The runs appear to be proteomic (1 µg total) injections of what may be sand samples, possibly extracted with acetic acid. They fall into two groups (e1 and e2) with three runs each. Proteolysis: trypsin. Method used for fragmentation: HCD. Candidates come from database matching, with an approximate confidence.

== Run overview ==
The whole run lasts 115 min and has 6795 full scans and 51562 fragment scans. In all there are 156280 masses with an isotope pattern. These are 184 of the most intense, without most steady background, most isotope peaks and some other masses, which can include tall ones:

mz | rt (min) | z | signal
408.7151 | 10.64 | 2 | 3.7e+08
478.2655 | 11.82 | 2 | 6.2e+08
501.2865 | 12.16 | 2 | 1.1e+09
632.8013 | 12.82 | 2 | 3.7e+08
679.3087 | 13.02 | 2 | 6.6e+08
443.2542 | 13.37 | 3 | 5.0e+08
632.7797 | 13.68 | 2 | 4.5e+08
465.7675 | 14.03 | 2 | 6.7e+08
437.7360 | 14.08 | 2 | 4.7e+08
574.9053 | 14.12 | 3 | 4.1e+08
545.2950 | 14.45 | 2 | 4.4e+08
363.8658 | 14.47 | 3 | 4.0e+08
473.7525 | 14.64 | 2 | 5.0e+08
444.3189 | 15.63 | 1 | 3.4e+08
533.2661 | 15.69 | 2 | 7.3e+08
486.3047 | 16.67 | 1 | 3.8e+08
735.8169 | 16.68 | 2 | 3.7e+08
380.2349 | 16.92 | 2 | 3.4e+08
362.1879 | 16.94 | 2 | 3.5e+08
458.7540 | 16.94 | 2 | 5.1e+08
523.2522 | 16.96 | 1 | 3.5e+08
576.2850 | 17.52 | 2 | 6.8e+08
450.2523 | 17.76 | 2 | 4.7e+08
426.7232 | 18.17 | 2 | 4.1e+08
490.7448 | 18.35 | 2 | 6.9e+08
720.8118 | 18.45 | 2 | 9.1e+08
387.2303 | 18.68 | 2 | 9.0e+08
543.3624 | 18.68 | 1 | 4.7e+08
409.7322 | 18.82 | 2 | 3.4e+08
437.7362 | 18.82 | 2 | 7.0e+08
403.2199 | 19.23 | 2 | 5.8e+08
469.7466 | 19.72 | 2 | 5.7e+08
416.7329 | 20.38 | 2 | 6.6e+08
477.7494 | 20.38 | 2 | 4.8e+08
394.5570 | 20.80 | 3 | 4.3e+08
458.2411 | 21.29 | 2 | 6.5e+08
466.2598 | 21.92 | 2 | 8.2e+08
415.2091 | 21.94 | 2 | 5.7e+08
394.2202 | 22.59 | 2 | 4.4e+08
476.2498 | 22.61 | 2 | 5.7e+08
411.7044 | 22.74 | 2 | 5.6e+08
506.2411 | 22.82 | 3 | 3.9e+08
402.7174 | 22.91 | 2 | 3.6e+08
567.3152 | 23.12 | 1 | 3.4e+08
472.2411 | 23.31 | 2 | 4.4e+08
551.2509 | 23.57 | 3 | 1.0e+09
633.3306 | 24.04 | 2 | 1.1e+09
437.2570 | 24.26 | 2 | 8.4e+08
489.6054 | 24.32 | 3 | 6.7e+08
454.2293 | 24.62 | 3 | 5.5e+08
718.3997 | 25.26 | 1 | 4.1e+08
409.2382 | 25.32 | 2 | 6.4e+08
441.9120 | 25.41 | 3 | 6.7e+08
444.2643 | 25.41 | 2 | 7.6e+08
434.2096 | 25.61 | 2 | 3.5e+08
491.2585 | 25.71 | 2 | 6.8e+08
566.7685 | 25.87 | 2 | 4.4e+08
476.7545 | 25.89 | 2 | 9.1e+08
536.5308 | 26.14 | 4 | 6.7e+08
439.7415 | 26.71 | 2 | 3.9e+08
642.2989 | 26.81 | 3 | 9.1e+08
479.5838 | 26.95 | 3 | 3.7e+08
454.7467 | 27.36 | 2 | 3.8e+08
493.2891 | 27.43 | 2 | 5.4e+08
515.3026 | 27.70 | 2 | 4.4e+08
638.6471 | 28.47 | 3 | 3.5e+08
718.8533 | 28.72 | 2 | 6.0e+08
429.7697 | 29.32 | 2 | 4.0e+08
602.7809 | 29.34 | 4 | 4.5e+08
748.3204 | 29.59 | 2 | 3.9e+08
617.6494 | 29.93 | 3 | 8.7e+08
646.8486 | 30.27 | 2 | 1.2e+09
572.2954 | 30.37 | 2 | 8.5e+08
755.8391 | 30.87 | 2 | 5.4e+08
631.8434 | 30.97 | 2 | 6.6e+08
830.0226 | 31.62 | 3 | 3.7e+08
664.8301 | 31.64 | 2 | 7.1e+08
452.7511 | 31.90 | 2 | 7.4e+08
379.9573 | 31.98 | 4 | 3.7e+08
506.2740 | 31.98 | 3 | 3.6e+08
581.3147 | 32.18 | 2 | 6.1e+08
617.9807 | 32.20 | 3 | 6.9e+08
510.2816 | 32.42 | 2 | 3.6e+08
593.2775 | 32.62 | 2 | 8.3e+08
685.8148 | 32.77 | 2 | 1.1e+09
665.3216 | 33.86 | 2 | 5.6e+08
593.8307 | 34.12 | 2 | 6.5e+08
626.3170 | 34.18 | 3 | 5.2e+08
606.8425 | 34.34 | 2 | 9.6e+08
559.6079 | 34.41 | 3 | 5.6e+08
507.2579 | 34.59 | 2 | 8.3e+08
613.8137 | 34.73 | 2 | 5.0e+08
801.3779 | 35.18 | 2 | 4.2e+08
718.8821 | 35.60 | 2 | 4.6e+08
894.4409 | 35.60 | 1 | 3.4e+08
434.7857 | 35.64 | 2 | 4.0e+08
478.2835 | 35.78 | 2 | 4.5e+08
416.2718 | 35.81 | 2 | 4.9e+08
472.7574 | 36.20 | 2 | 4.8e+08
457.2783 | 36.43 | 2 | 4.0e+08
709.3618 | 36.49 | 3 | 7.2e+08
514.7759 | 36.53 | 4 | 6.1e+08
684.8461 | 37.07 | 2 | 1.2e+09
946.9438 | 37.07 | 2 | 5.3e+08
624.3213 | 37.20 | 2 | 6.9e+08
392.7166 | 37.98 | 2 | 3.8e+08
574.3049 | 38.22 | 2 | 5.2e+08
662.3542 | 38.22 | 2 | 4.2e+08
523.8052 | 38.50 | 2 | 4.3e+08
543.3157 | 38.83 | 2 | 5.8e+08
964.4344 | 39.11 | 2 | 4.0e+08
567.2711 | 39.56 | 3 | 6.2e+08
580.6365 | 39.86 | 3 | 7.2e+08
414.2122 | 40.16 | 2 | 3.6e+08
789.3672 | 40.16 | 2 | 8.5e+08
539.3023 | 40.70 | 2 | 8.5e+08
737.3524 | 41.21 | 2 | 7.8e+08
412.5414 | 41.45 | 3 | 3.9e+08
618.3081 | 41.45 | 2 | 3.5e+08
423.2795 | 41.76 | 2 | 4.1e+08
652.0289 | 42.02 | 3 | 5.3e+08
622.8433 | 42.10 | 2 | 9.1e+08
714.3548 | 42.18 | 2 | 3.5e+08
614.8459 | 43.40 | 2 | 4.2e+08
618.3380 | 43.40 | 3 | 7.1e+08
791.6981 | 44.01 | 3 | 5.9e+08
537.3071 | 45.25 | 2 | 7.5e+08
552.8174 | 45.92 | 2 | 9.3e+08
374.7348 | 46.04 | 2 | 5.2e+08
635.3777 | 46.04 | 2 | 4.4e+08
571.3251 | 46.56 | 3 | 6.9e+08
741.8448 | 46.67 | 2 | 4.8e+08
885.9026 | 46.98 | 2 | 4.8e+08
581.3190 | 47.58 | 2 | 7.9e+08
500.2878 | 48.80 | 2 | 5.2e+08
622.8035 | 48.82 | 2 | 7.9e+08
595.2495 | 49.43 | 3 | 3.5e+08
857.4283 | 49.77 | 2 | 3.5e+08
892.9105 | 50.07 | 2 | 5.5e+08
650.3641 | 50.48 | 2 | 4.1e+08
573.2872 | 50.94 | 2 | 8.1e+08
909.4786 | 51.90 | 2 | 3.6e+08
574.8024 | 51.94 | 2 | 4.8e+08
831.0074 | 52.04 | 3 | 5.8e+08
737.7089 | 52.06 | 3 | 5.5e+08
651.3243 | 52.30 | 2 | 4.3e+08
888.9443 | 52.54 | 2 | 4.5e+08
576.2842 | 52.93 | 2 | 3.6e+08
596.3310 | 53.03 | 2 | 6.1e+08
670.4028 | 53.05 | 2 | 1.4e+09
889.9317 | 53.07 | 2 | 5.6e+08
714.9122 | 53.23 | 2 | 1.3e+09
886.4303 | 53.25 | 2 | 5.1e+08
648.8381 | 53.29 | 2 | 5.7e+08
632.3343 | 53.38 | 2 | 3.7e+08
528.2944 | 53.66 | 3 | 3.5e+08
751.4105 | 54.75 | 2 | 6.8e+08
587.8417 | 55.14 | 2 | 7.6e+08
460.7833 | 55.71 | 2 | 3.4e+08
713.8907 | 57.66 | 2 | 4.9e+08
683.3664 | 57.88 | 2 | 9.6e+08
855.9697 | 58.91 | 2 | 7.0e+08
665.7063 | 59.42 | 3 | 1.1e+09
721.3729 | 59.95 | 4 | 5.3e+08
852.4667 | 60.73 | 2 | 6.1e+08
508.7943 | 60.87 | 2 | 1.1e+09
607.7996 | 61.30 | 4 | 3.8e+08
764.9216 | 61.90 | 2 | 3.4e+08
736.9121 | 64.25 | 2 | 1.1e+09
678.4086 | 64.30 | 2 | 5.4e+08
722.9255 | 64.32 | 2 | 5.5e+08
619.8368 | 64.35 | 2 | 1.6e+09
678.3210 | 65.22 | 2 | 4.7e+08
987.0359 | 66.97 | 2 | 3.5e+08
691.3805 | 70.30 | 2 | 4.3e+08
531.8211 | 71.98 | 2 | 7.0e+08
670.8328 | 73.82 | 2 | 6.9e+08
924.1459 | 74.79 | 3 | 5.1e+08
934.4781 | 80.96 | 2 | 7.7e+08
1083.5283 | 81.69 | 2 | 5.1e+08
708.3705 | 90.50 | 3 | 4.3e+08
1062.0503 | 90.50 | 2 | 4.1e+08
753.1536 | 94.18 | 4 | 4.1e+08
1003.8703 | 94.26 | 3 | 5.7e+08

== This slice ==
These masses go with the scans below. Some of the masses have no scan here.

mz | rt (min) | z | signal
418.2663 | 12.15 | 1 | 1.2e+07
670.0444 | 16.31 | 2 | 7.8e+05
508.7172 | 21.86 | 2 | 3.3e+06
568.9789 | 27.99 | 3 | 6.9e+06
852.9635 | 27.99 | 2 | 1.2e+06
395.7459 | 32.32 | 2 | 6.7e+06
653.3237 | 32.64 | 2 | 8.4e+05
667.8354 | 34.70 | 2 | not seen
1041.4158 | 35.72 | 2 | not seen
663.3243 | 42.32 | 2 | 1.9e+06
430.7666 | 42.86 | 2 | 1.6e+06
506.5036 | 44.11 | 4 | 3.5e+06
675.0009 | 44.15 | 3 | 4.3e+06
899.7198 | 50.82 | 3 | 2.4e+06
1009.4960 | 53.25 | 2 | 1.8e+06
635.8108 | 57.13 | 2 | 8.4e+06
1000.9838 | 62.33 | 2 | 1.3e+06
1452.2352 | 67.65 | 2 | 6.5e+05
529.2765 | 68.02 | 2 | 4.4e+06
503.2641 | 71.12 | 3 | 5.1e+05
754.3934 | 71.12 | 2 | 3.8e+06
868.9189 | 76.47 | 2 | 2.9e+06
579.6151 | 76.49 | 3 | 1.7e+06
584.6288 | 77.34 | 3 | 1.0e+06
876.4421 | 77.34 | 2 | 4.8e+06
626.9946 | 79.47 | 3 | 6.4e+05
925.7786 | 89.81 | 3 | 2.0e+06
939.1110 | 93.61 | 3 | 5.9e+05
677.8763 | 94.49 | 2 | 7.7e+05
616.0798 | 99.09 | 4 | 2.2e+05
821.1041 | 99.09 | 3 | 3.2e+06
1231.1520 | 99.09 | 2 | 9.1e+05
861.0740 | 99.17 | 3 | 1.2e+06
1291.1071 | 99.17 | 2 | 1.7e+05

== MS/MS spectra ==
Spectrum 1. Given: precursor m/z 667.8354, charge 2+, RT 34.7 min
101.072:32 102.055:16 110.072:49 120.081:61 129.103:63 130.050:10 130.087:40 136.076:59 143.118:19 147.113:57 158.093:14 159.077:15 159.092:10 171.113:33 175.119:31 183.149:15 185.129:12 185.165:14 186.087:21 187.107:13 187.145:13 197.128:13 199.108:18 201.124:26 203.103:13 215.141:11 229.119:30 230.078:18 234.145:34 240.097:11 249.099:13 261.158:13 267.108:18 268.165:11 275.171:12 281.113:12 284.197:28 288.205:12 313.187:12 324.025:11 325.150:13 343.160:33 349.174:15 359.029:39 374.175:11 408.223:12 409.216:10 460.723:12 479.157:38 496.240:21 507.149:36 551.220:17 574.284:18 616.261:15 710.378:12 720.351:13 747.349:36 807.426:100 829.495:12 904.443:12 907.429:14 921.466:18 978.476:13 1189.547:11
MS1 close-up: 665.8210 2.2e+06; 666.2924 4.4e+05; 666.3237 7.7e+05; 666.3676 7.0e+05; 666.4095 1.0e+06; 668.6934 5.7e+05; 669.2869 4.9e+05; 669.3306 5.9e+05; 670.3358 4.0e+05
Suggested sequence: LDNANPTLFDSK (confidence 99%)
Explained peaks: 120.081 (immonium F); 129.103 (y1-H2O); 130.087 (y1-NH3); 147.113 (y1); 201.124 (a2); 229.119 (b2); 234.145 (y2); 325.150 (b3-H2O); 343.160 (b3); 349.174 (y3); 496.240 (y4); 574.284 (internal-PTLFD); 710.378 (y6); 807.426 (y7); 904.443 (y8-NH3); 921.466 (y8)

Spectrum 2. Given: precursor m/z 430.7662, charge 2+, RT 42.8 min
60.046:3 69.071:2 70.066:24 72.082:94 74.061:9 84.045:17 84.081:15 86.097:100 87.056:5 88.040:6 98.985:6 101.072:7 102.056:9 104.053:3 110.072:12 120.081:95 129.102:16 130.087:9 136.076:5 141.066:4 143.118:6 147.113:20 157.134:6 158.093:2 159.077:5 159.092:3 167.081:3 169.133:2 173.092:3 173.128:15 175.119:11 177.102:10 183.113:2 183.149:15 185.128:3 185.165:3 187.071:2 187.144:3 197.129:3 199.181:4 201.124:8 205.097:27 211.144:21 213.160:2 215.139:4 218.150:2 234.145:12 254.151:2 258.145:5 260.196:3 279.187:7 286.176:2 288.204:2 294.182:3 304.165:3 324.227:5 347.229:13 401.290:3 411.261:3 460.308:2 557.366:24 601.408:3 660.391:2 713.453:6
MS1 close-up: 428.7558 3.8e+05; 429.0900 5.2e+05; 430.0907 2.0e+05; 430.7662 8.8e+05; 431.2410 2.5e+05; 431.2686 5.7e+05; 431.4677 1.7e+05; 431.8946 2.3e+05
Suggested sequence: FGVPILSK (confidence 50%); or FGVPIISK (confidence 50%)
Explained peaks under the best match: 60.046 (immonium S); 70.066 (immonium P); 72.082 (immonium V); 84.081 (immonium K-NH3); 86.097 (immonium L/I); 120.081 (immonium F); 129.102 (y1-H2O); 130.087 (y1-NH3); 147.113 (y1); 169.133 (internal-VP-CO); 173.128 (internal-LS-CO); 177.102 (a2); 183.113 (internal-LS-H2O); 183.149 (internal-PI-CO); 197.129 (internal-VP); 201.124 (internal-LS); 205.097 (b2); 211.144 (internal-PI); 234.145 (y2); 254.151 (internal-GVP); 279.187 (y5++); 304.165 (b3); 324.227 (internal-PIL); 347.229 (y3); 411.261 (internal-PILS); 460.308 (y4); 557.366 (y5); 713.453 (y7)

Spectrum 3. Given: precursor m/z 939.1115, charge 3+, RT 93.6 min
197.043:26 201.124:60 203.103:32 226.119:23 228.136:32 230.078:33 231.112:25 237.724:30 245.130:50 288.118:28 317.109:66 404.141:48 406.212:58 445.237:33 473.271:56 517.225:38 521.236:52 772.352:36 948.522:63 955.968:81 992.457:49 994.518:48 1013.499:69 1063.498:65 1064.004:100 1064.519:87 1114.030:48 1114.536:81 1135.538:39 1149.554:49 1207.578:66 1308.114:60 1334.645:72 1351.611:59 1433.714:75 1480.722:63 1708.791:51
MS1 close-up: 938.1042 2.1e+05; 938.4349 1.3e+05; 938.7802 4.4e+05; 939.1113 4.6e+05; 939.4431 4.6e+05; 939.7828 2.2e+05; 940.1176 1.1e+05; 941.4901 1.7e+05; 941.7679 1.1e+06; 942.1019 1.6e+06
Suggested sequence: ISSNDATTDAMLNFLIDRWEDMQK isolated at M+1 (confidence 85%)
Explained peaks: 201.124 (b2); 288.118 (internal-DAT); 317.109 (internal-SND); 404.141 (internal-SSND); 406.212 (y3); 517.225 (b5); 521.236 (y4); 772.352 (b8-H2O); 992.457 (y7); 1063.498 (y17++); 1064.004 (y17++ 13C); 1114.030 (y18++); 1114.536 (y18++ 13C); 1149.554 (y19++); 1480.722 (y11)

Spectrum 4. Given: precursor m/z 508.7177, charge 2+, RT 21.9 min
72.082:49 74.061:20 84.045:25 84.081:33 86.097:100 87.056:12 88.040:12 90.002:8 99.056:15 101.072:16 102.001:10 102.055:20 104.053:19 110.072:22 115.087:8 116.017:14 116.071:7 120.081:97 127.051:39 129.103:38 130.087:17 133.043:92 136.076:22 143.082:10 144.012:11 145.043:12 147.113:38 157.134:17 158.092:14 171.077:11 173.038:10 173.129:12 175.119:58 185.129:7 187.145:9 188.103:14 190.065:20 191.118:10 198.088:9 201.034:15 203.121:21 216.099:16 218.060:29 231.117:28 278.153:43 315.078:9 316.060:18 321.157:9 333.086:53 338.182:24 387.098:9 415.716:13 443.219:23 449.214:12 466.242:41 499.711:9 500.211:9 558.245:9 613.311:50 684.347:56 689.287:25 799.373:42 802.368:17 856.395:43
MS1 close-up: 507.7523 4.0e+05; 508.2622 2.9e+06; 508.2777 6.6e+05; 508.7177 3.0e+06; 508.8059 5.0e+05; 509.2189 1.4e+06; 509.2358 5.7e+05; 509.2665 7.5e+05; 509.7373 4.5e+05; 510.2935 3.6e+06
Suggested sequence: C[+57.0215]GDAFQYR (confidence 99%)
Explained peaks: 84.045 (immonium Q-NH3); 88.040 (immonium D); 101.072 (immonium Q); 120.081 (immonium F); 133.043 (a1); 136.076 (immonium Y); 158.092 (y1-NH3); 175.119 (y1); 190.065 (a2); 218.060 (b2); 315.078 (b3-H2O); 321.157 (y2-NH3); 333.086 (b3); 338.182 (y2); 449.214 (y3-NH3); 466.242 (y3); 499.711 (prec-H2O++); 500.211 (prec-H2O++ 13C); 613.311 (y4); 684.347 (y5); 799.373 (y6); 856.395 (y7)

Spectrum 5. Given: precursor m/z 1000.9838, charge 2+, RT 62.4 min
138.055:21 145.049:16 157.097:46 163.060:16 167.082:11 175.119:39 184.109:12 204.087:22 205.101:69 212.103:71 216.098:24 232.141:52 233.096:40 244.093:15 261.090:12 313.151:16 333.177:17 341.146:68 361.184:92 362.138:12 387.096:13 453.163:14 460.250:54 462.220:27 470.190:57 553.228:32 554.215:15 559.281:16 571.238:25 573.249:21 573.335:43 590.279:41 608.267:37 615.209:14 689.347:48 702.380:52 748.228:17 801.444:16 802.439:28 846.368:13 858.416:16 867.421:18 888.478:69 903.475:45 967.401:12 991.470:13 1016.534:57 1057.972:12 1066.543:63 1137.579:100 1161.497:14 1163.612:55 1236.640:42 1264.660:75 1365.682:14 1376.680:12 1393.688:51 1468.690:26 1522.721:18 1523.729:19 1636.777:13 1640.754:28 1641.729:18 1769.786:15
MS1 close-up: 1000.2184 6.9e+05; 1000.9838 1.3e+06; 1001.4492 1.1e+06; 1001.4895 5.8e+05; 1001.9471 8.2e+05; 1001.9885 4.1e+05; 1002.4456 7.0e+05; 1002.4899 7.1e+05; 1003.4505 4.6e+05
Suggested sequence: [-17.0265]-QGVPNEETFQSVELVEGR (confidence 99%)
Explained peaks: 157.097 (internal-GV); 175.119 (y1); 184.109 (internal-PN-CO); 212.103 (internal-PN); 216.098 (internal-QS); 232.141 (y2); 244.093 (internal-NE); 341.146 (internal-PNE); 361.184 (y3); 460.250 (y4); 470.190 (internal-PNEE); 571.238 (internal-PNEET); 573.335 (y5); 608.267 (b6); 702.380 (y6); 801.444 (y7); 858.416 (y15-H2O++); 867.421 (y15++); 888.478 (y8); 967.401 (b9-H2O); 1016.534 (y9); 1163.612 (y10); 1264.660 (y11); 1376.680 (y12-NH3); 1393.688 (y12); 1522.721 (y13); 1523.729 (y13 13C); 1636.777 (y14)

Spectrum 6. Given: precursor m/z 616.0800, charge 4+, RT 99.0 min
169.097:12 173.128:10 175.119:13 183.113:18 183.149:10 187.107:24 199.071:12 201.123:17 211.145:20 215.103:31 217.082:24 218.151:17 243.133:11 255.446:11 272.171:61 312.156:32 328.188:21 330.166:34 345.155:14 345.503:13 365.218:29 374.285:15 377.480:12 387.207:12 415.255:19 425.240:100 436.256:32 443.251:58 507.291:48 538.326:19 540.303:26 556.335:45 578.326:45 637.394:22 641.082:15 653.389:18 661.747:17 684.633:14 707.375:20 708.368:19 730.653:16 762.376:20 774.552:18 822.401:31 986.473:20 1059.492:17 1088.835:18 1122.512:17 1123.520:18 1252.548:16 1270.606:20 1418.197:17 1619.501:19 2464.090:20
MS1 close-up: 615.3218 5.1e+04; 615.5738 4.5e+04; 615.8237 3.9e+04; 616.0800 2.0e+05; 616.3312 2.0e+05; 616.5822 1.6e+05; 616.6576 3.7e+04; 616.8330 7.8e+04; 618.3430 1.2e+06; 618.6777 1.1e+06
Suggested sequence: LSEIIPLVDVLFGNEDEAAAFAK (confidence 99%)
Explained peaks: 173.128 (a2); 183.113 (y3++); 183.149 (internal-IP-CO); 187.107 (internal-VD-CO); 199.071 (internal-SE-H2O); 201.123 (b2); 211.145 (internal-IP); 215.103 (internal-VD); 217.082 (internal-SE); 218.151 (y2); 243.133 (internal-EI); 312.156 (b3-H2O); 328.188 (internal-LVD); 330.166 (b3); 365.218 (y3); 415.255 (a4); 425.240 (b4-H2O); 436.256 (y4); 443.251 (b4); 507.291 (y5); 538.326 (b5-H2O); 556.335 (b5); 578.326 (y6); 637.394 (internal-PLVDVL); 653.389 (b6); 707.375 (y7); 822.401 (y8); 1122.512 (y11); 1123.520 (y11 13C); 1252.548 (y12-NH3)

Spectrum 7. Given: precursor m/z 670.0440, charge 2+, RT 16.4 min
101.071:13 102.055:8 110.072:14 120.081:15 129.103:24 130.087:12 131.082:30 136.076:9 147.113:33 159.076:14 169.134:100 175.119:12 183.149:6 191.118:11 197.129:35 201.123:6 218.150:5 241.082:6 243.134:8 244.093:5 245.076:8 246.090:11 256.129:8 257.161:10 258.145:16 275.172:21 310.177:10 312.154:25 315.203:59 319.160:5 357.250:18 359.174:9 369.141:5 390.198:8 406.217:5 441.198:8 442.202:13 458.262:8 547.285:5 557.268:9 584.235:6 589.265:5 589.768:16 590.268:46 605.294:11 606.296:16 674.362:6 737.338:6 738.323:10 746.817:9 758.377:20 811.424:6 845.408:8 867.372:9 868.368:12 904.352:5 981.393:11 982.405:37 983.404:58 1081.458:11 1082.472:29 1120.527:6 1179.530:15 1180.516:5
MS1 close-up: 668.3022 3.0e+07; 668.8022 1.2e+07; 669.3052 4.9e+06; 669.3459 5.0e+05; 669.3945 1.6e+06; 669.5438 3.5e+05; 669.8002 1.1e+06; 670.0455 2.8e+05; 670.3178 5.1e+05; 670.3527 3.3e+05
Suggested sequence: none found

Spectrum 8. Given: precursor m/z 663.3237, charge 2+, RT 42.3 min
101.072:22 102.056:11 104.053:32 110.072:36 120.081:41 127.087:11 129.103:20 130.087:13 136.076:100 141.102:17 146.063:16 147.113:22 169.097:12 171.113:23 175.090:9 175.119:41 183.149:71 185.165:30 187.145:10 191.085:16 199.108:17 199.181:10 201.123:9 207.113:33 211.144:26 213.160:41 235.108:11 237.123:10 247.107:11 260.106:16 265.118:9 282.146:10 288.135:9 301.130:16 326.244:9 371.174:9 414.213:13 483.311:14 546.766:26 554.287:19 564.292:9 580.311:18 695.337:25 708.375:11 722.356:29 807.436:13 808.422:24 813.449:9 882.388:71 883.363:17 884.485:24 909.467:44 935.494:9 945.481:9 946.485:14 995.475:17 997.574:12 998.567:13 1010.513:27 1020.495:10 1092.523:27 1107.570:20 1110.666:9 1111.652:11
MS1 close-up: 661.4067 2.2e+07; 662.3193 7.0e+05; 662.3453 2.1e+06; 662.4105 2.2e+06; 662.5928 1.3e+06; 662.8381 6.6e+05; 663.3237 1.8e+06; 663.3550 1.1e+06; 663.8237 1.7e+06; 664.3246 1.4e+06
Suggested sequence: MSPTTIDEIYR (confidence 99%)
Explained peaks: 102.056 (immonium E); 104.053 (immonium M); 136.076 (immonium Y); 175.119 (y1); 191.085 (a2); 288.135 (a3); 554.287 (y9++); 580.311 (y4); 695.337 (y5); 808.422 (y6); 909.467 (y7); 1010.513 (y8); 1107.570 (y9)
Probable co-eluting peptide: SFPIC[+57.0215]GTGQFGR, charge 2, m/z 663.82; its peaks: 235.108 (b2); 564.292 (y5); 722.356 (y7); 882.388 (y8); 995.475 (y9); 1092.523 (y10)

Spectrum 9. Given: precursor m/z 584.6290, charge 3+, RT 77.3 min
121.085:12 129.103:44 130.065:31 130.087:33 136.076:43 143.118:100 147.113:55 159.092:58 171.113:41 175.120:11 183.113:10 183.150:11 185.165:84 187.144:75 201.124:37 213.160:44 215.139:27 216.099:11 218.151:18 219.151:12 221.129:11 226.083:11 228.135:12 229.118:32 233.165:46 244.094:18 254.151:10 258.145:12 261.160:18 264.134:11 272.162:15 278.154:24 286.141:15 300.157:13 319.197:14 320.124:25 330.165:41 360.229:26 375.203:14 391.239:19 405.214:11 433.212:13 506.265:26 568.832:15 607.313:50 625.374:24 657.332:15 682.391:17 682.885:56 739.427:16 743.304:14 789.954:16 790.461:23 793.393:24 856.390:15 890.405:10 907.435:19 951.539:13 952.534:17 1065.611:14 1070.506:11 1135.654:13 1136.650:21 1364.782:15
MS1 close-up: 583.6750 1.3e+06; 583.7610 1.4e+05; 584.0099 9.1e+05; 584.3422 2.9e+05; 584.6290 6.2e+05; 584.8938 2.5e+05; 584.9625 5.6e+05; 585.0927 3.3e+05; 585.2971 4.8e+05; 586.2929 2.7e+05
Suggested sequence: LVFLNEENWTDLMK (confidence 99%)
Explained peaks: 129.103 (y1-H2O); 130.087 (y1-NH3); 147.113 (y1); 159.092 (immonium W); 185.165 (a2); 213.160 (b2); 278.154 (y2); 330.165 (internal-TDL); 360.229 (b3); 375.203 (internal-FLN); 391.239 (y3); 506.265 (y4); 607.313 (y5); 793.393 (y6); 890.405 (y7-NH3); 907.435 (y7)

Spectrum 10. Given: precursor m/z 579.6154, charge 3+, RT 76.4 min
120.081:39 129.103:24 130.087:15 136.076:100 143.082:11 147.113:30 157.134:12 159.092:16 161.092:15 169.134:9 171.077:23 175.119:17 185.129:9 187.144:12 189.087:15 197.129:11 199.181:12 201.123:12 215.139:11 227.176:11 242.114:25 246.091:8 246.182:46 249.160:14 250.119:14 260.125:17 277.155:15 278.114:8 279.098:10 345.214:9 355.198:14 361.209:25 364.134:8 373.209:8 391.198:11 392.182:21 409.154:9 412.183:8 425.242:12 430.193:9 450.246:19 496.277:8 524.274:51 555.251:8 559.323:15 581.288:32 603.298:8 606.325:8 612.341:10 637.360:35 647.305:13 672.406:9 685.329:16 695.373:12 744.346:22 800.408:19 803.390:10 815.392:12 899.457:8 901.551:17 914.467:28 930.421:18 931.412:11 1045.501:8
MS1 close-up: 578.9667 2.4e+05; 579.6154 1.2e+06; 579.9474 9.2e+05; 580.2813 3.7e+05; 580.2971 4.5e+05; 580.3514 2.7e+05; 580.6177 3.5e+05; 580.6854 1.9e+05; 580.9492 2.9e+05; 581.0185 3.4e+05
Suggested sequence: TSAITSMMNYLYDVK (confidence 99%)
Explained peaks: 129.103 (y1-H2O); 130.087 (y1-NH3); 136.076 (immonium Y); 147.113 (y1); 157.134 (internal-AI-CO); 161.092 (a2); 171.077 (b2-H2O); 185.129 (internal-AI); 187.144 (internal-IT-CO); 189.087 (b2); 197.129 (internal-IT-H2O); 215.139 (internal-IT); 242.114 (b3-H2O); 246.091 (internal-MN); 246.182 (y2); 249.160 (internal-YL-CO); 250.119 (internal-NY-CO); 260.125 (b3); 277.155 (internal-YL); 278.114 (internal-NY); 279.098 (internal-YD); 345.214 (a4); 355.198 (b4-H2O); 361.209 (y3); 373.209 (b4); 391.198 (internal-NYL); 392.182 (internal-LYD); 409.154 (internal-MNY); 524.274 (y4); 637.360 (y5); 914.467 (y7); 1045.501 (y8)

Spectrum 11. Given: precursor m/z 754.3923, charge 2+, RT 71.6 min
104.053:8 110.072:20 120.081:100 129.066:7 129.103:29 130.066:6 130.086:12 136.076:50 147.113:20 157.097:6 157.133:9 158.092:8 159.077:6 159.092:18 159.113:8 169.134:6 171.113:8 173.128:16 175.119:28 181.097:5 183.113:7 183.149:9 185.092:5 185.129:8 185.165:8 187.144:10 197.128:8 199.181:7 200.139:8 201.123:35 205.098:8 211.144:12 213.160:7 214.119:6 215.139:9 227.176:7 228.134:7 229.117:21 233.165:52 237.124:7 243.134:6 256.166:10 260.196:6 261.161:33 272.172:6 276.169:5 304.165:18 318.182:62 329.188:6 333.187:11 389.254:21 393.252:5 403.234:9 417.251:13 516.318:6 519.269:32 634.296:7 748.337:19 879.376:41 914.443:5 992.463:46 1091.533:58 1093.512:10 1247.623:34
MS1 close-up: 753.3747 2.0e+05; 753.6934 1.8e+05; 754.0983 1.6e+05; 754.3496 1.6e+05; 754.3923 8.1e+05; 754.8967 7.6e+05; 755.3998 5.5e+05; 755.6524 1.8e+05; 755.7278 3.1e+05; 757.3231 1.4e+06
Suggested sequence: IFGVVLMNDWSAR (confidence 99%)
Explained peaks: 104.053 (immonium M); 120.081 (immonium F); 129.103 (internal-GV-CO); 157.097 (internal-GV); 158.092 (y1-NH3); 159.077 (internal-SA); 159.092 (immonium W); 175.119 (y1); 185.165 (internal-VL-CO); 205.098 (internal-FG); 213.160 (internal-VL); 233.165 (a2); 256.166 (internal-GVV); 261.161 (b2); 304.165 (internal-FGV); 318.182 (b3); 333.187 (y3); 389.254 (a4); 403.234 (internal-FGVV); 417.251 (b4); 516.318 (b5); 519.269 (y4); 634.296 (y5); 748.337 (y6); 879.376 (y7); 992.463 (y8); 1091.533 (y9); 1247.623 (y11)

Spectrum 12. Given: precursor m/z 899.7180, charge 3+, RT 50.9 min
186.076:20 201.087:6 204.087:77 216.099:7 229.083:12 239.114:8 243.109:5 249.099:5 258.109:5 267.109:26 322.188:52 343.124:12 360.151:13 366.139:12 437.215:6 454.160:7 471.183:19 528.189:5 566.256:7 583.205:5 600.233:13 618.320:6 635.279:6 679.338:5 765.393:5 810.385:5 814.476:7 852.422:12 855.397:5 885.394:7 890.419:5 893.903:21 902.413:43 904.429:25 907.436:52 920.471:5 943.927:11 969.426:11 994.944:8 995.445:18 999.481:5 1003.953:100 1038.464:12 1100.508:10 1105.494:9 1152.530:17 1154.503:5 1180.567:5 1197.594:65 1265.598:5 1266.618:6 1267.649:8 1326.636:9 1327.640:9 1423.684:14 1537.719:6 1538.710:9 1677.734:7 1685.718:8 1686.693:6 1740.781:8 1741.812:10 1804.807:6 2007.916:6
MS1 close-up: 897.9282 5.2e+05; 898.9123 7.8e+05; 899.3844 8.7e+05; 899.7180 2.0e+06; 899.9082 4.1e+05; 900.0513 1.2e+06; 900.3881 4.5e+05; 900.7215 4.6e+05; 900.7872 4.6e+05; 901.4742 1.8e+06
Suggested sequence: HEN[+892.3172]GTINMPMIEDFR isolated at M+1 (confidence 90%)
Explained peaks: 186.076 (oxonium HexNAc-H2O); 204.087 (oxonium HexNAc); 239.114 (a2); 249.099 (b2-H2O); 267.109 (b2); 322.188 (y2); 366.139 (oxonium HexHexNAc); 437.215 (y3); 528.189 (oxonium Hex2HexNAc); 566.256 (y4); 635.279 (b6-NH3); 679.338 (y5); 810.385 (y6); 890.419 (y7-NH3); 902.413 (Y0++); 907.436 (y7); 1003.953 (Y1++); 1038.464 (y8); 1105.494 (Y2++); 1152.530 (y9); 1265.598 (y10); 1423.684 (y12); 1537.719 (y13); 1538.710 (y13 13C)

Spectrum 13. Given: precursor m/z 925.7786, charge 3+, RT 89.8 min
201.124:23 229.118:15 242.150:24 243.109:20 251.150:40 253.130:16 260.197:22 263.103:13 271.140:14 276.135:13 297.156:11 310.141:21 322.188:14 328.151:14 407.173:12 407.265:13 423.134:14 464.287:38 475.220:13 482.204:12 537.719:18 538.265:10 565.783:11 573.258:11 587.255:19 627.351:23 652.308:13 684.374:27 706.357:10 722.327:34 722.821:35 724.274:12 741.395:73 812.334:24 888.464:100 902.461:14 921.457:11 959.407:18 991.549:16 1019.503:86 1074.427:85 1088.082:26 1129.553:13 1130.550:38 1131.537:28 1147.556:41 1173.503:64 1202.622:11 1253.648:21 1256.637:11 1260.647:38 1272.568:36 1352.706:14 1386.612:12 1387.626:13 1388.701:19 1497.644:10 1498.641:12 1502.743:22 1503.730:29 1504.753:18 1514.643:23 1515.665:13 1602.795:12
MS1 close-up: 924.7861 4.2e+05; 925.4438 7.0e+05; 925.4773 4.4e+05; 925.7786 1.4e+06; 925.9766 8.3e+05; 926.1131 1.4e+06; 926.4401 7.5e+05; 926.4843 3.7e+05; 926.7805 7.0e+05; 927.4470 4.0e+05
Suggested sequence: LHATDNC[+57.0215]FDVVNGALQMFGGYGFLK isolated at M+1 (confidence 85%); or LHATDNC[+57.0215]FDVVN[+0.9840]GALQMFGGYGFLK (confidence 15%)
Explained peaks under the best match: 242.150 (internal-LQ); 243.109 (internal-NGA); 251.150 (b2); 260.197 (y2); 263.103 (internal-FD); 271.140 (internal-VNG); 322.188 (b3); 407.173 (internal-QMF); 407.265 (y3); 423.134 (internal-C[+57.0215]FD); 464.287 (y4); 537.719 (b9++); 538.265 (b5); 587.255 (b10++); 627.351 (y5); 652.308 (b6); 684.374 (y6); 722.327 (b13++); 741.395 (y7); 812.334 (b7); 888.464 (y8); 959.407 (b8); 1019.503 (y9); 1074.427 (b9); 1147.556 (y10); 1173.503 (b10); 1260.647 (y11); 1272.568 (b11); 1386.612 (b12); 1387.626 (b12 13C); 1388.701 (y13); 1497.644 (b14-NH3); 1498.641 (b14-NH3 13C); 1502.743 (y14)

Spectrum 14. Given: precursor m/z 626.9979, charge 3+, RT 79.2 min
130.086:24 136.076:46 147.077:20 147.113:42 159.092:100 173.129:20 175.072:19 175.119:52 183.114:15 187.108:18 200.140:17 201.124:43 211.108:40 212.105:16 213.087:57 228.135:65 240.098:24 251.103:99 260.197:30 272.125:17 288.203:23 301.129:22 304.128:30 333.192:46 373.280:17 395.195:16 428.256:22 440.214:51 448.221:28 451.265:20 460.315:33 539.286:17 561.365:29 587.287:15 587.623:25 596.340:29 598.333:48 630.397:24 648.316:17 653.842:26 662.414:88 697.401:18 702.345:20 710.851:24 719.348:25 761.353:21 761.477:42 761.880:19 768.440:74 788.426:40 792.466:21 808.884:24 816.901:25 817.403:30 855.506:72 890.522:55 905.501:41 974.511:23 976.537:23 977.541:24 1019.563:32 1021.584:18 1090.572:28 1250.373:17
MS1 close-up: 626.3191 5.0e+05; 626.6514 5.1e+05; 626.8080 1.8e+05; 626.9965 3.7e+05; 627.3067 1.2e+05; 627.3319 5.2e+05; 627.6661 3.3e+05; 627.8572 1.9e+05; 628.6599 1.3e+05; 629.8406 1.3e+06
Suggested sequence: SSFPDLNVEEVTTSLLK (confidence 99%)
Explained peaks: 130.086 (y1-NH3); 147.077 (a2); 147.113 (y1); 175.072 (b2); 260.197 (y2); 304.128 (b3-H2O); 373.280 (y3); 440.214 (internal-PDLN); 460.315 (y4); 539.286 (internal-PDLNV); 561.365 (y5); 662.414 (y6); 761.353 (b7); 761.477 (y7); 890.522 (y8); 1019.563 (y9)
Probable co-eluting peptide: VQQTDSQNAHAVFYLR, charge 3, m/z 626.31; its peaks: 175.119 (y1); 228.135 (b2); 288.203 (y2); 451.265 (y3); 598.333 (y4); 697.401 (y5); 768.440 (y6); 905.501 (y7); 976.537 (y8)

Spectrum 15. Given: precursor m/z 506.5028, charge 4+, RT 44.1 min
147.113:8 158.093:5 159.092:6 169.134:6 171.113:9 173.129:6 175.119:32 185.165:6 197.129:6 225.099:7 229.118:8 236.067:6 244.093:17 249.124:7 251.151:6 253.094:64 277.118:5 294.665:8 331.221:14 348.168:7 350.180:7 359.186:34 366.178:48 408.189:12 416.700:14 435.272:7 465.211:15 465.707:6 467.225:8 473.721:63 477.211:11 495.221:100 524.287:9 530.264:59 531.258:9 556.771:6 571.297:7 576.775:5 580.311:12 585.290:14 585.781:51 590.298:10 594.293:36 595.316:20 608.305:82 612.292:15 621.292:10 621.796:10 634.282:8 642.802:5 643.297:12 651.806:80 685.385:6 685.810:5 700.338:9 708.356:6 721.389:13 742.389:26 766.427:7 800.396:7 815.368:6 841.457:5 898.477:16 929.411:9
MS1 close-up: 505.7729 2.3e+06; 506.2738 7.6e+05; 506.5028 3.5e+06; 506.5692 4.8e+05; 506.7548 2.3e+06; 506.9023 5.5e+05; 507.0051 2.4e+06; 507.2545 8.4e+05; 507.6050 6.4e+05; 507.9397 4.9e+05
Suggested sequence: DHLELIDQLNDEQERR (confidence 99%)
Explained peaks: 158.093 (y1-NH3); 175.119 (y1); 225.099 (a2); 229.118 (internal-ID); 244.093 (internal-DQ); 251.151 (internal-HL); 253.094 (b2); 294.665 (y4++); 331.221 (y2); 348.168 (b3-H2O); 350.180 (y5-H2O++); 359.186 (y5++); 366.178 (b3); 408.189 (y6-NH3++); 416.700 (y6++); 465.211 (y7-NH3++); 467.225 (a4); 473.721 (y7++); 477.211 (b4-H2O); 495.221 (b4); 530.264 (y8++); 571.297 (y4-NH3); 580.311 (a5); 585.290 (y9-H2O++); 585.781 (y9-NH3++); 590.298 (b5-H2O); 594.293 (y9++); 608.305 (b5); 642.802 (y10-H2O++); 643.297 (y10-NH3++); 651.806 (y10++); 700.338 (y5-NH3); 721.389 (b6); 815.368 (y6-NH3); 929.411 (y7-NH3)

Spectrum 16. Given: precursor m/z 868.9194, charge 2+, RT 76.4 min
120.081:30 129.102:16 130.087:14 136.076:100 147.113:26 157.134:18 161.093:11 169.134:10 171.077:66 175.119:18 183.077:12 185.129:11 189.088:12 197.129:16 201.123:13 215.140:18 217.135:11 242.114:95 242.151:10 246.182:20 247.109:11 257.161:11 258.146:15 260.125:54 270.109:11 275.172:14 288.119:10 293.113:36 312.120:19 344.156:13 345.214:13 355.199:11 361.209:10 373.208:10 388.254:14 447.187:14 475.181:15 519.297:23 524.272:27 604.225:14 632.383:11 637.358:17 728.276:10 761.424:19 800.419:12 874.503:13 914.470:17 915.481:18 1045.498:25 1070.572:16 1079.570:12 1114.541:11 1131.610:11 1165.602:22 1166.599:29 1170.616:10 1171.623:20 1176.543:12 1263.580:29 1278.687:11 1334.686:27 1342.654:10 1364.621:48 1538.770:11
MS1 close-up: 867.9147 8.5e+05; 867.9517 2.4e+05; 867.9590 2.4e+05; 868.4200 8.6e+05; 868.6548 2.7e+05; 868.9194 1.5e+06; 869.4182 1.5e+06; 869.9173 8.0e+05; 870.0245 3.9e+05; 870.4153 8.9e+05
Same neutral mass as scan 10, at another charge and at about the same time. The peaks in common include scan 10's b4, y1, y2, y3, y4, y5, y7 and y8.
Suggested sequence: TSAITSMMNYLYDVK (confidence 99%)
Explained peaks: 129.102 (y1-H2O); 130.087 (y1-NH3); 136.076 (immonium Y); 147.113 (y1); 157.134 (internal-AI-CO); 161.093 (a2); 171.077 (b2-H2O); 185.129 (internal-AI); 189.088 (b2); 197.129 (internal-IT-H2O); 215.140 (internal-IT); 242.114 (b3-H2O); 246.182 (y2); 260.125 (b3); 345.214 (a4); 355.199 (b4-H2O); 361.209 (y3); 373.208 (b4); 524.272 (y4); 637.358 (y5); 800.419 (y6); 914.470 (y7); 915.481 (y7 13C); 1045.498 (y8); 1176.543 (y9); 1263.580 (y10); 1364.621 (y11)

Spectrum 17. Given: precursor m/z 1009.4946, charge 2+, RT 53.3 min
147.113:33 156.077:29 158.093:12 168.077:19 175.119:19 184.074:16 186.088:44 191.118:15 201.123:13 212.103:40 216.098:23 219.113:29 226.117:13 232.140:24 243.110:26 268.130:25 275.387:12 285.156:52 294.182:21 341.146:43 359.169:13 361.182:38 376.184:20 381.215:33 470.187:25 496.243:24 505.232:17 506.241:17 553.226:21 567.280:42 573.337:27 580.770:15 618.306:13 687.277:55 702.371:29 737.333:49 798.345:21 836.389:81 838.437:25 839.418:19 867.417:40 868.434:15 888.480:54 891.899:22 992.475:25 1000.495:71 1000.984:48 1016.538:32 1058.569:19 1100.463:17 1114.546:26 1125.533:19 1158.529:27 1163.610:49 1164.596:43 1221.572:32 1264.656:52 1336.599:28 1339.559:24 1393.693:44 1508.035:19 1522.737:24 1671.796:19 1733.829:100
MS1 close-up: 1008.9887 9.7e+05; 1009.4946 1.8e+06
Against scan 5, the neutral mass is about 17.02 Da heavier. Recurring here: scan 5's y6, y8, y9, y10, y11, y12, y13 and y15++.
Suggested sequence: QGVPNEETFQSVELVEGR (confidence 99%)
Explained peaks: 158.093 (a2); 168.077 (b2-H2O); 175.119 (y1); 186.088 (b2); 212.103 (internal-PN); 216.098 (internal-QS); 232.140 (y2); 268.130 (b3-NH3); 285.156 (b3); 341.146 (internal-PNE); 361.182 (y3); 470.187 (internal-PNEE); 496.243 (b5); 573.337 (y5); 702.371 (y6); 867.417 (y15++); 888.480 (y8); 1000.495 (prec-H2O++); 1000.984 (prec-NH3++); 1016.538 (y9); 1163.610 (y10); 1264.656 (y11); 1393.693 (y12); 1522.737 (y13); 1733.829 (y15)

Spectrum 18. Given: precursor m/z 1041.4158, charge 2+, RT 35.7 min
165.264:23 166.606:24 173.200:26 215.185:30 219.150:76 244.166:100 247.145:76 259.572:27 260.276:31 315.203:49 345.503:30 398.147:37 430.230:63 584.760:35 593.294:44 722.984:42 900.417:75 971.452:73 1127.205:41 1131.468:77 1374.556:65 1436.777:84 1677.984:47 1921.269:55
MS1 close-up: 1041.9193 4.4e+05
Suggested sequence: FVGEDC[+57.0215]DQC[+57.0215]ASGYYDAPK (confidence 99%)
Explained peaks: 219.150 (a2); 244.166 (y2); 247.145 (b2); 315.203 (y3); 430.230 (y4); 593.294 (y5); 900.417 (y8); 971.452 (y9); 1131.468 (y10); 1374.556 (y12)

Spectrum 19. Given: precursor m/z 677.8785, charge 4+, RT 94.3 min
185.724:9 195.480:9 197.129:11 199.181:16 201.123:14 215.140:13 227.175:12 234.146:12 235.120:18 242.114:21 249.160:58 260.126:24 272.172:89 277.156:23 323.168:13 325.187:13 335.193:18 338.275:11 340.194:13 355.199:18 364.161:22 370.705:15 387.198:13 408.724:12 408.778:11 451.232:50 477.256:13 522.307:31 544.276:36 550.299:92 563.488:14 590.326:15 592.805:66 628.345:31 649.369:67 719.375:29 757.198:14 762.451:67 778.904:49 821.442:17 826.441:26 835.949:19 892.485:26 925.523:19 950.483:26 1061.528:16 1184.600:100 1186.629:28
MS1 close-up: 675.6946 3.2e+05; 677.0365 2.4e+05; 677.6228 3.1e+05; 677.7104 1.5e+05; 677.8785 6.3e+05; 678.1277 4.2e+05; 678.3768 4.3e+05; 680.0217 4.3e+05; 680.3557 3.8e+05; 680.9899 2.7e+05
Suggested sequence: YLPPGAQVVLLSATLPHEILEMTSK isolated at M+1 (confidence 90%)
Explained peaks: 234.146 (y2); 242.114 (internal-SAT-H2O); 249.160 (a2); 260.126 (internal-SAT); 277.156 (b2); 335.193 (y3); 364.161 (internal-PHE); 451.232 (internal-PPGAQ); 544.276 (y9++); 550.299 (internal-PPGAQV); 592.805 (y10++); 719.375 (internal-PHEILE); 778.904 (y14++); 821.442 (y7); 826.441 (b8); 925.523 (b9); 950.483 (y8); 1184.600 (y10)

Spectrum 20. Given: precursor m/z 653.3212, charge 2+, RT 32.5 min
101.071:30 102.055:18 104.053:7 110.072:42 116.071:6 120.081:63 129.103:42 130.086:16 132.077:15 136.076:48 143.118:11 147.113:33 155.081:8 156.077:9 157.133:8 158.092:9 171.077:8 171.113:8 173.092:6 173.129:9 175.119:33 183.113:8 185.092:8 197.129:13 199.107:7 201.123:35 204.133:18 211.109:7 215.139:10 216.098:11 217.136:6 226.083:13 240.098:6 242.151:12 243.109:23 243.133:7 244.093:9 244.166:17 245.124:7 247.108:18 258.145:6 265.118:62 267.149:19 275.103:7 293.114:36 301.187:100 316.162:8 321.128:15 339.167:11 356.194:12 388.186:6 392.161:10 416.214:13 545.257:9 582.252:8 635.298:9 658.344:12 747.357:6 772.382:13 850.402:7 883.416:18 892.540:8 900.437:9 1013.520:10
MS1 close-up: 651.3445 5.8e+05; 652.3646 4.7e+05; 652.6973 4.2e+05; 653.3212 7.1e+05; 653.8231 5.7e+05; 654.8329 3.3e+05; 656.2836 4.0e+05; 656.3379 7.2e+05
Suggested sequence: EYIQNLEDPGK (confidence 99%)
Explained peaks: 101.071 (immonium Q); 102.055 (a1); 129.103 (y1-H2O); 130.086 (y1-NH3); 136.076 (immonium Y); 147.113 (y1); 204.133 (y2); 265.118 (a2); 275.103 (b2-H2O); 293.114 (b2); 301.187 (y3); 356.194 (internal-IQN); 388.186 (b3-H2O); 416.214 (y4); 545.257 (y5); 658.344 (y6); 772.382 (y7); 883.416 (y8-NH3); 900.437 (y8); 1013.520 (y9)

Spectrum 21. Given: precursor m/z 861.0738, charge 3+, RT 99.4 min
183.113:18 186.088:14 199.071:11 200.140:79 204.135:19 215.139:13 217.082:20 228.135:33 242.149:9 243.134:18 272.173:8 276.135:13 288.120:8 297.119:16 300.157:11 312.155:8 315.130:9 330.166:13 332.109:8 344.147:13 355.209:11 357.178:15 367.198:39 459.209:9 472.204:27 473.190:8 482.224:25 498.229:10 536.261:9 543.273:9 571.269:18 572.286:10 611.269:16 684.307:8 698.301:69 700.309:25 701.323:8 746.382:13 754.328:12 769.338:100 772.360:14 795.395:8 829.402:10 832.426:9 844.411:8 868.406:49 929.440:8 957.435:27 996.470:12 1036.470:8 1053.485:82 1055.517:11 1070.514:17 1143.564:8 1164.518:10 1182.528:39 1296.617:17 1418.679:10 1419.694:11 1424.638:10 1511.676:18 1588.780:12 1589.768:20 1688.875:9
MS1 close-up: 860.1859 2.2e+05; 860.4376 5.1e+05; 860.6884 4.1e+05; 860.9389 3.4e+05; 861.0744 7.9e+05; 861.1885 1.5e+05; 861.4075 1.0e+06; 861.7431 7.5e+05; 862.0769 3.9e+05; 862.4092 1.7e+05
Suggested sequence: NIEDVEAWLSELEGQVASEDYGK (confidence 99%)
Explained peaks: 186.088 (internal-GQ); 199.071 (internal-SE-H2O); 200.140 (a2); 204.135 (y2); 215.139 (internal-IE-CO); 217.082 (internal-SE); 228.135 (b2); 243.134 (internal-IE); 288.120 (internal-ASE); 297.119 (internal-EGQ-H2O); 300.157 (internal-VEA); 312.155 (internal-LSE-H2O); 315.130 (internal-EGQ); 330.166 (internal-LSE); 332.109 (internal-SED); 344.147 (internal-EDV); 357.178 (b3); 367.198 (y3); 459.209 (internal-SELE); 472.204 (b4); 473.190 (internal-EDVE); 482.224 (y4); 571.269 (b5); 611.269 (y5); 698.301 (y6); 700.309 (b6); 754.328 (b7-NH3); 769.338 (y7); 868.406 (y8); 929.440 (a8); 957.435 (b8); 996.470 (y9); 1036.470 (y10-NH3); 1053.485 (y10); 1055.517 (y19++); 1070.514 (b9); 1164.518 (y11-H2O); 1182.528 (y11); 1511.676 (y14)
Probable co-eluting peptide: FQSAAIGALQEASEAYLVGLFEDTNLC[+57.0215]AIHAK, charge 4, m/z 860.19; its peaks: 276.135 (b2); 355.209 (y3); 746.382 (b8); 1418.679 (y12); 1588.780 (y14)

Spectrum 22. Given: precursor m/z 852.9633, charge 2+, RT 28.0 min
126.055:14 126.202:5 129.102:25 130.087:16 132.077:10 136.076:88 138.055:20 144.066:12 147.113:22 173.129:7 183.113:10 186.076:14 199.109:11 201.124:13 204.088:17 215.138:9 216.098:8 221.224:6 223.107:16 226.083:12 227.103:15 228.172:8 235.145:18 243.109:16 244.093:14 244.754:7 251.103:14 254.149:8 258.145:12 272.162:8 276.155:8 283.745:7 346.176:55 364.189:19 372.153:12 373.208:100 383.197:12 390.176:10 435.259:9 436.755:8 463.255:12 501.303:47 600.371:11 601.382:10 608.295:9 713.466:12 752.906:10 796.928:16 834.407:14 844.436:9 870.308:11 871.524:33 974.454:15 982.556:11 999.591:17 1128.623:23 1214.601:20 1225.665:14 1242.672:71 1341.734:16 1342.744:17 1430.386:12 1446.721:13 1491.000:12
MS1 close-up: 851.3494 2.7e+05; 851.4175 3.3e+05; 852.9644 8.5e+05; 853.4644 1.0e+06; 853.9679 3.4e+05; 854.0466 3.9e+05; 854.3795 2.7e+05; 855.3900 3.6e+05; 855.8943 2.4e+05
Suggested sequence: ISYVNEQGTIVKPEK (confidence 99%)
Explained peaks: 129.102 (y1-H2O); 130.087 (y1-NH3); 136.076 (immonium Y); 147.113 (y1); 173.129 (a2); 183.113 (b2-H2O); 199.109 (internal-PE-CO); 201.124 (b2); 215.138 (internal-TI); 216.098 (internal-NE-CO); 223.107 (internal-SY-CO); 226.083 (internal-NE-H2O); 227.103 (internal-PE); 228.172 (internal-VK); 244.093 (internal-NE); 251.103 (internal-SY); 254.149 (internal-GTI-H2O); 258.145 (y2-H2O); 272.162 (internal-GTI); 276.155 (y2); 346.176 (b3-H2O); 364.189 (b3); 372.153 (internal-NEQ); 373.208 (y3); 435.259 (a4); 463.255 (b4); 501.303 (y4); 600.371 (y5); 752.906 (y13++); 834.407 (b7); 871.524 (y8); 974.454 (b9-H2O); 982.556 (y9-NH3); 999.591 (y9); 1128.623 (y10); 1242.672 (y11); 1341.734 (y12); 1342.744 (y12 13C)

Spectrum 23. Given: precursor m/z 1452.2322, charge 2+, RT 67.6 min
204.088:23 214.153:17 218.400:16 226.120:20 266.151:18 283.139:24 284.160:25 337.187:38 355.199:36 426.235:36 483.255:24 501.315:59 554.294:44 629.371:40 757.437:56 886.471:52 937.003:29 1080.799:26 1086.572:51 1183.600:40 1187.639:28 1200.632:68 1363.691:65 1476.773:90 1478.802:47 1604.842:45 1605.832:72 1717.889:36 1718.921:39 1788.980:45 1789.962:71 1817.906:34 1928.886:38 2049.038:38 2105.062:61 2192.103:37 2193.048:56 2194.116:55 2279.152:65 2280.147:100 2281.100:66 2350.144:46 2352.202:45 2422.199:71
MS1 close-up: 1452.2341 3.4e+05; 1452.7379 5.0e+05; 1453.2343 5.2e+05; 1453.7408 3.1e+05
Suggested sequence: GAPVSAAASSGGSDALQLYNSIEQQGGIVR (confidence 99%)
Explained peaks: 226.120 (b3); 266.151 (internal-PVS-H2O); 284.160 (internal-PVS); 355.199 (internal-APVS); 426.235 (internal-PVSAA); 483.255 (b6); 501.315 (y5); 554.294 (b7); 629.371 (y6); 757.437 (y7); 886.471 (y8); 1086.572 (y10); 1183.600 (y11-NH3); 1200.632 (y11); 1363.691 (y12); 1476.773 (y13); 1604.842 (y14); 1605.832 (y14 13C); 1788.980 (y16); 2105.062 (y20); 2192.103 (y21); 2279.152 (y22); 2280.147 (y22 13C); 2350.144 (y23)

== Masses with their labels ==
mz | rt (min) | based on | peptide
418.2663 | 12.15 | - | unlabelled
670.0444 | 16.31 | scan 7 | unlabelled
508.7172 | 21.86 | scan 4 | C[+57.0215]GDAFQYR
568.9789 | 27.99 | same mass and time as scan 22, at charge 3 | ISYVNEQGTIVKPEK
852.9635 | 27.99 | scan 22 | ISYVNEQGTIVKPEK
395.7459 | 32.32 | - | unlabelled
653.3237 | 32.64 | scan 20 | EYIQNLEDPGK
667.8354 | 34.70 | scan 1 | LDNANPTLFDSK
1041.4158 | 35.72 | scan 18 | FVGEDC[+57.0215]DQC[+57.0215]ASGYYDAPK
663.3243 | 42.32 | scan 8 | MSPTTIDEIYR
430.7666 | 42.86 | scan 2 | FGVPILSK (I or L uncertain)
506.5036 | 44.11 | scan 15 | DHLELIDQLNDEQERR
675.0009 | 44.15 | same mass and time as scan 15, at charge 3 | DHLELIDQLNDEQERR
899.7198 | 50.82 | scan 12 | HEN[+892.3172]GTINMPMIEDFR isolated at M+1
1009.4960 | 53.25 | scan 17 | QGVPNEETFQSVELVEGR
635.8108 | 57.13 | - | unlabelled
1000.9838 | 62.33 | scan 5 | [-17.0265]-QGVPNEETFQSVELVEGR
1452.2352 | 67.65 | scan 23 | GAPVSAAASSGGSDALQLYNSIEQQGGIVR
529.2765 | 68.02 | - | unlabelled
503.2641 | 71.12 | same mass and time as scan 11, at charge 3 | IFGVVLMNDWSAR
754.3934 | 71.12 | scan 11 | IFGVVLMNDWSAR
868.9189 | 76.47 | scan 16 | TSAITSMMNYLYDVK
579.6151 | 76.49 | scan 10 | TSAITSMMNYLYDVK
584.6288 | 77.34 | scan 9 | LVFLNEENWTDLMK
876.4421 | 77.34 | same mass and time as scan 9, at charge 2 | LVFLNEENWTDLMK
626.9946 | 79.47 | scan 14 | SSFPDLNVEEVTTSLLK
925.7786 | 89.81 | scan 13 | LHATDNC[+57.0215]FDVVNGALQMFGGYGFLK isolated at M+1
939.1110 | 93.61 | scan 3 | ISSNDATTDAMLNFLIDRWEDMQK isolated at M+1
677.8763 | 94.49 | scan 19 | YLPPGAQVVLLSATLPHEILEMTSK isolated at M+1
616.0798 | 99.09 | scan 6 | LSEIIPLVDVLFGNEDEAAAFAK
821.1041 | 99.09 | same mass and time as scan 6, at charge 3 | LSEIIPLVDVLFGNEDEAAAFAK
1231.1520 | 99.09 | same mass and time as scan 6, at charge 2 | LSEIIPLVDVLFGNEDEAAAFAK
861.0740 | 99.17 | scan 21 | NIEDVEAWLSELEGQVASEDYGK
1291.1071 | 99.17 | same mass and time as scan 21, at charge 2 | NIEDVEAWLSELEGQVASEDYGK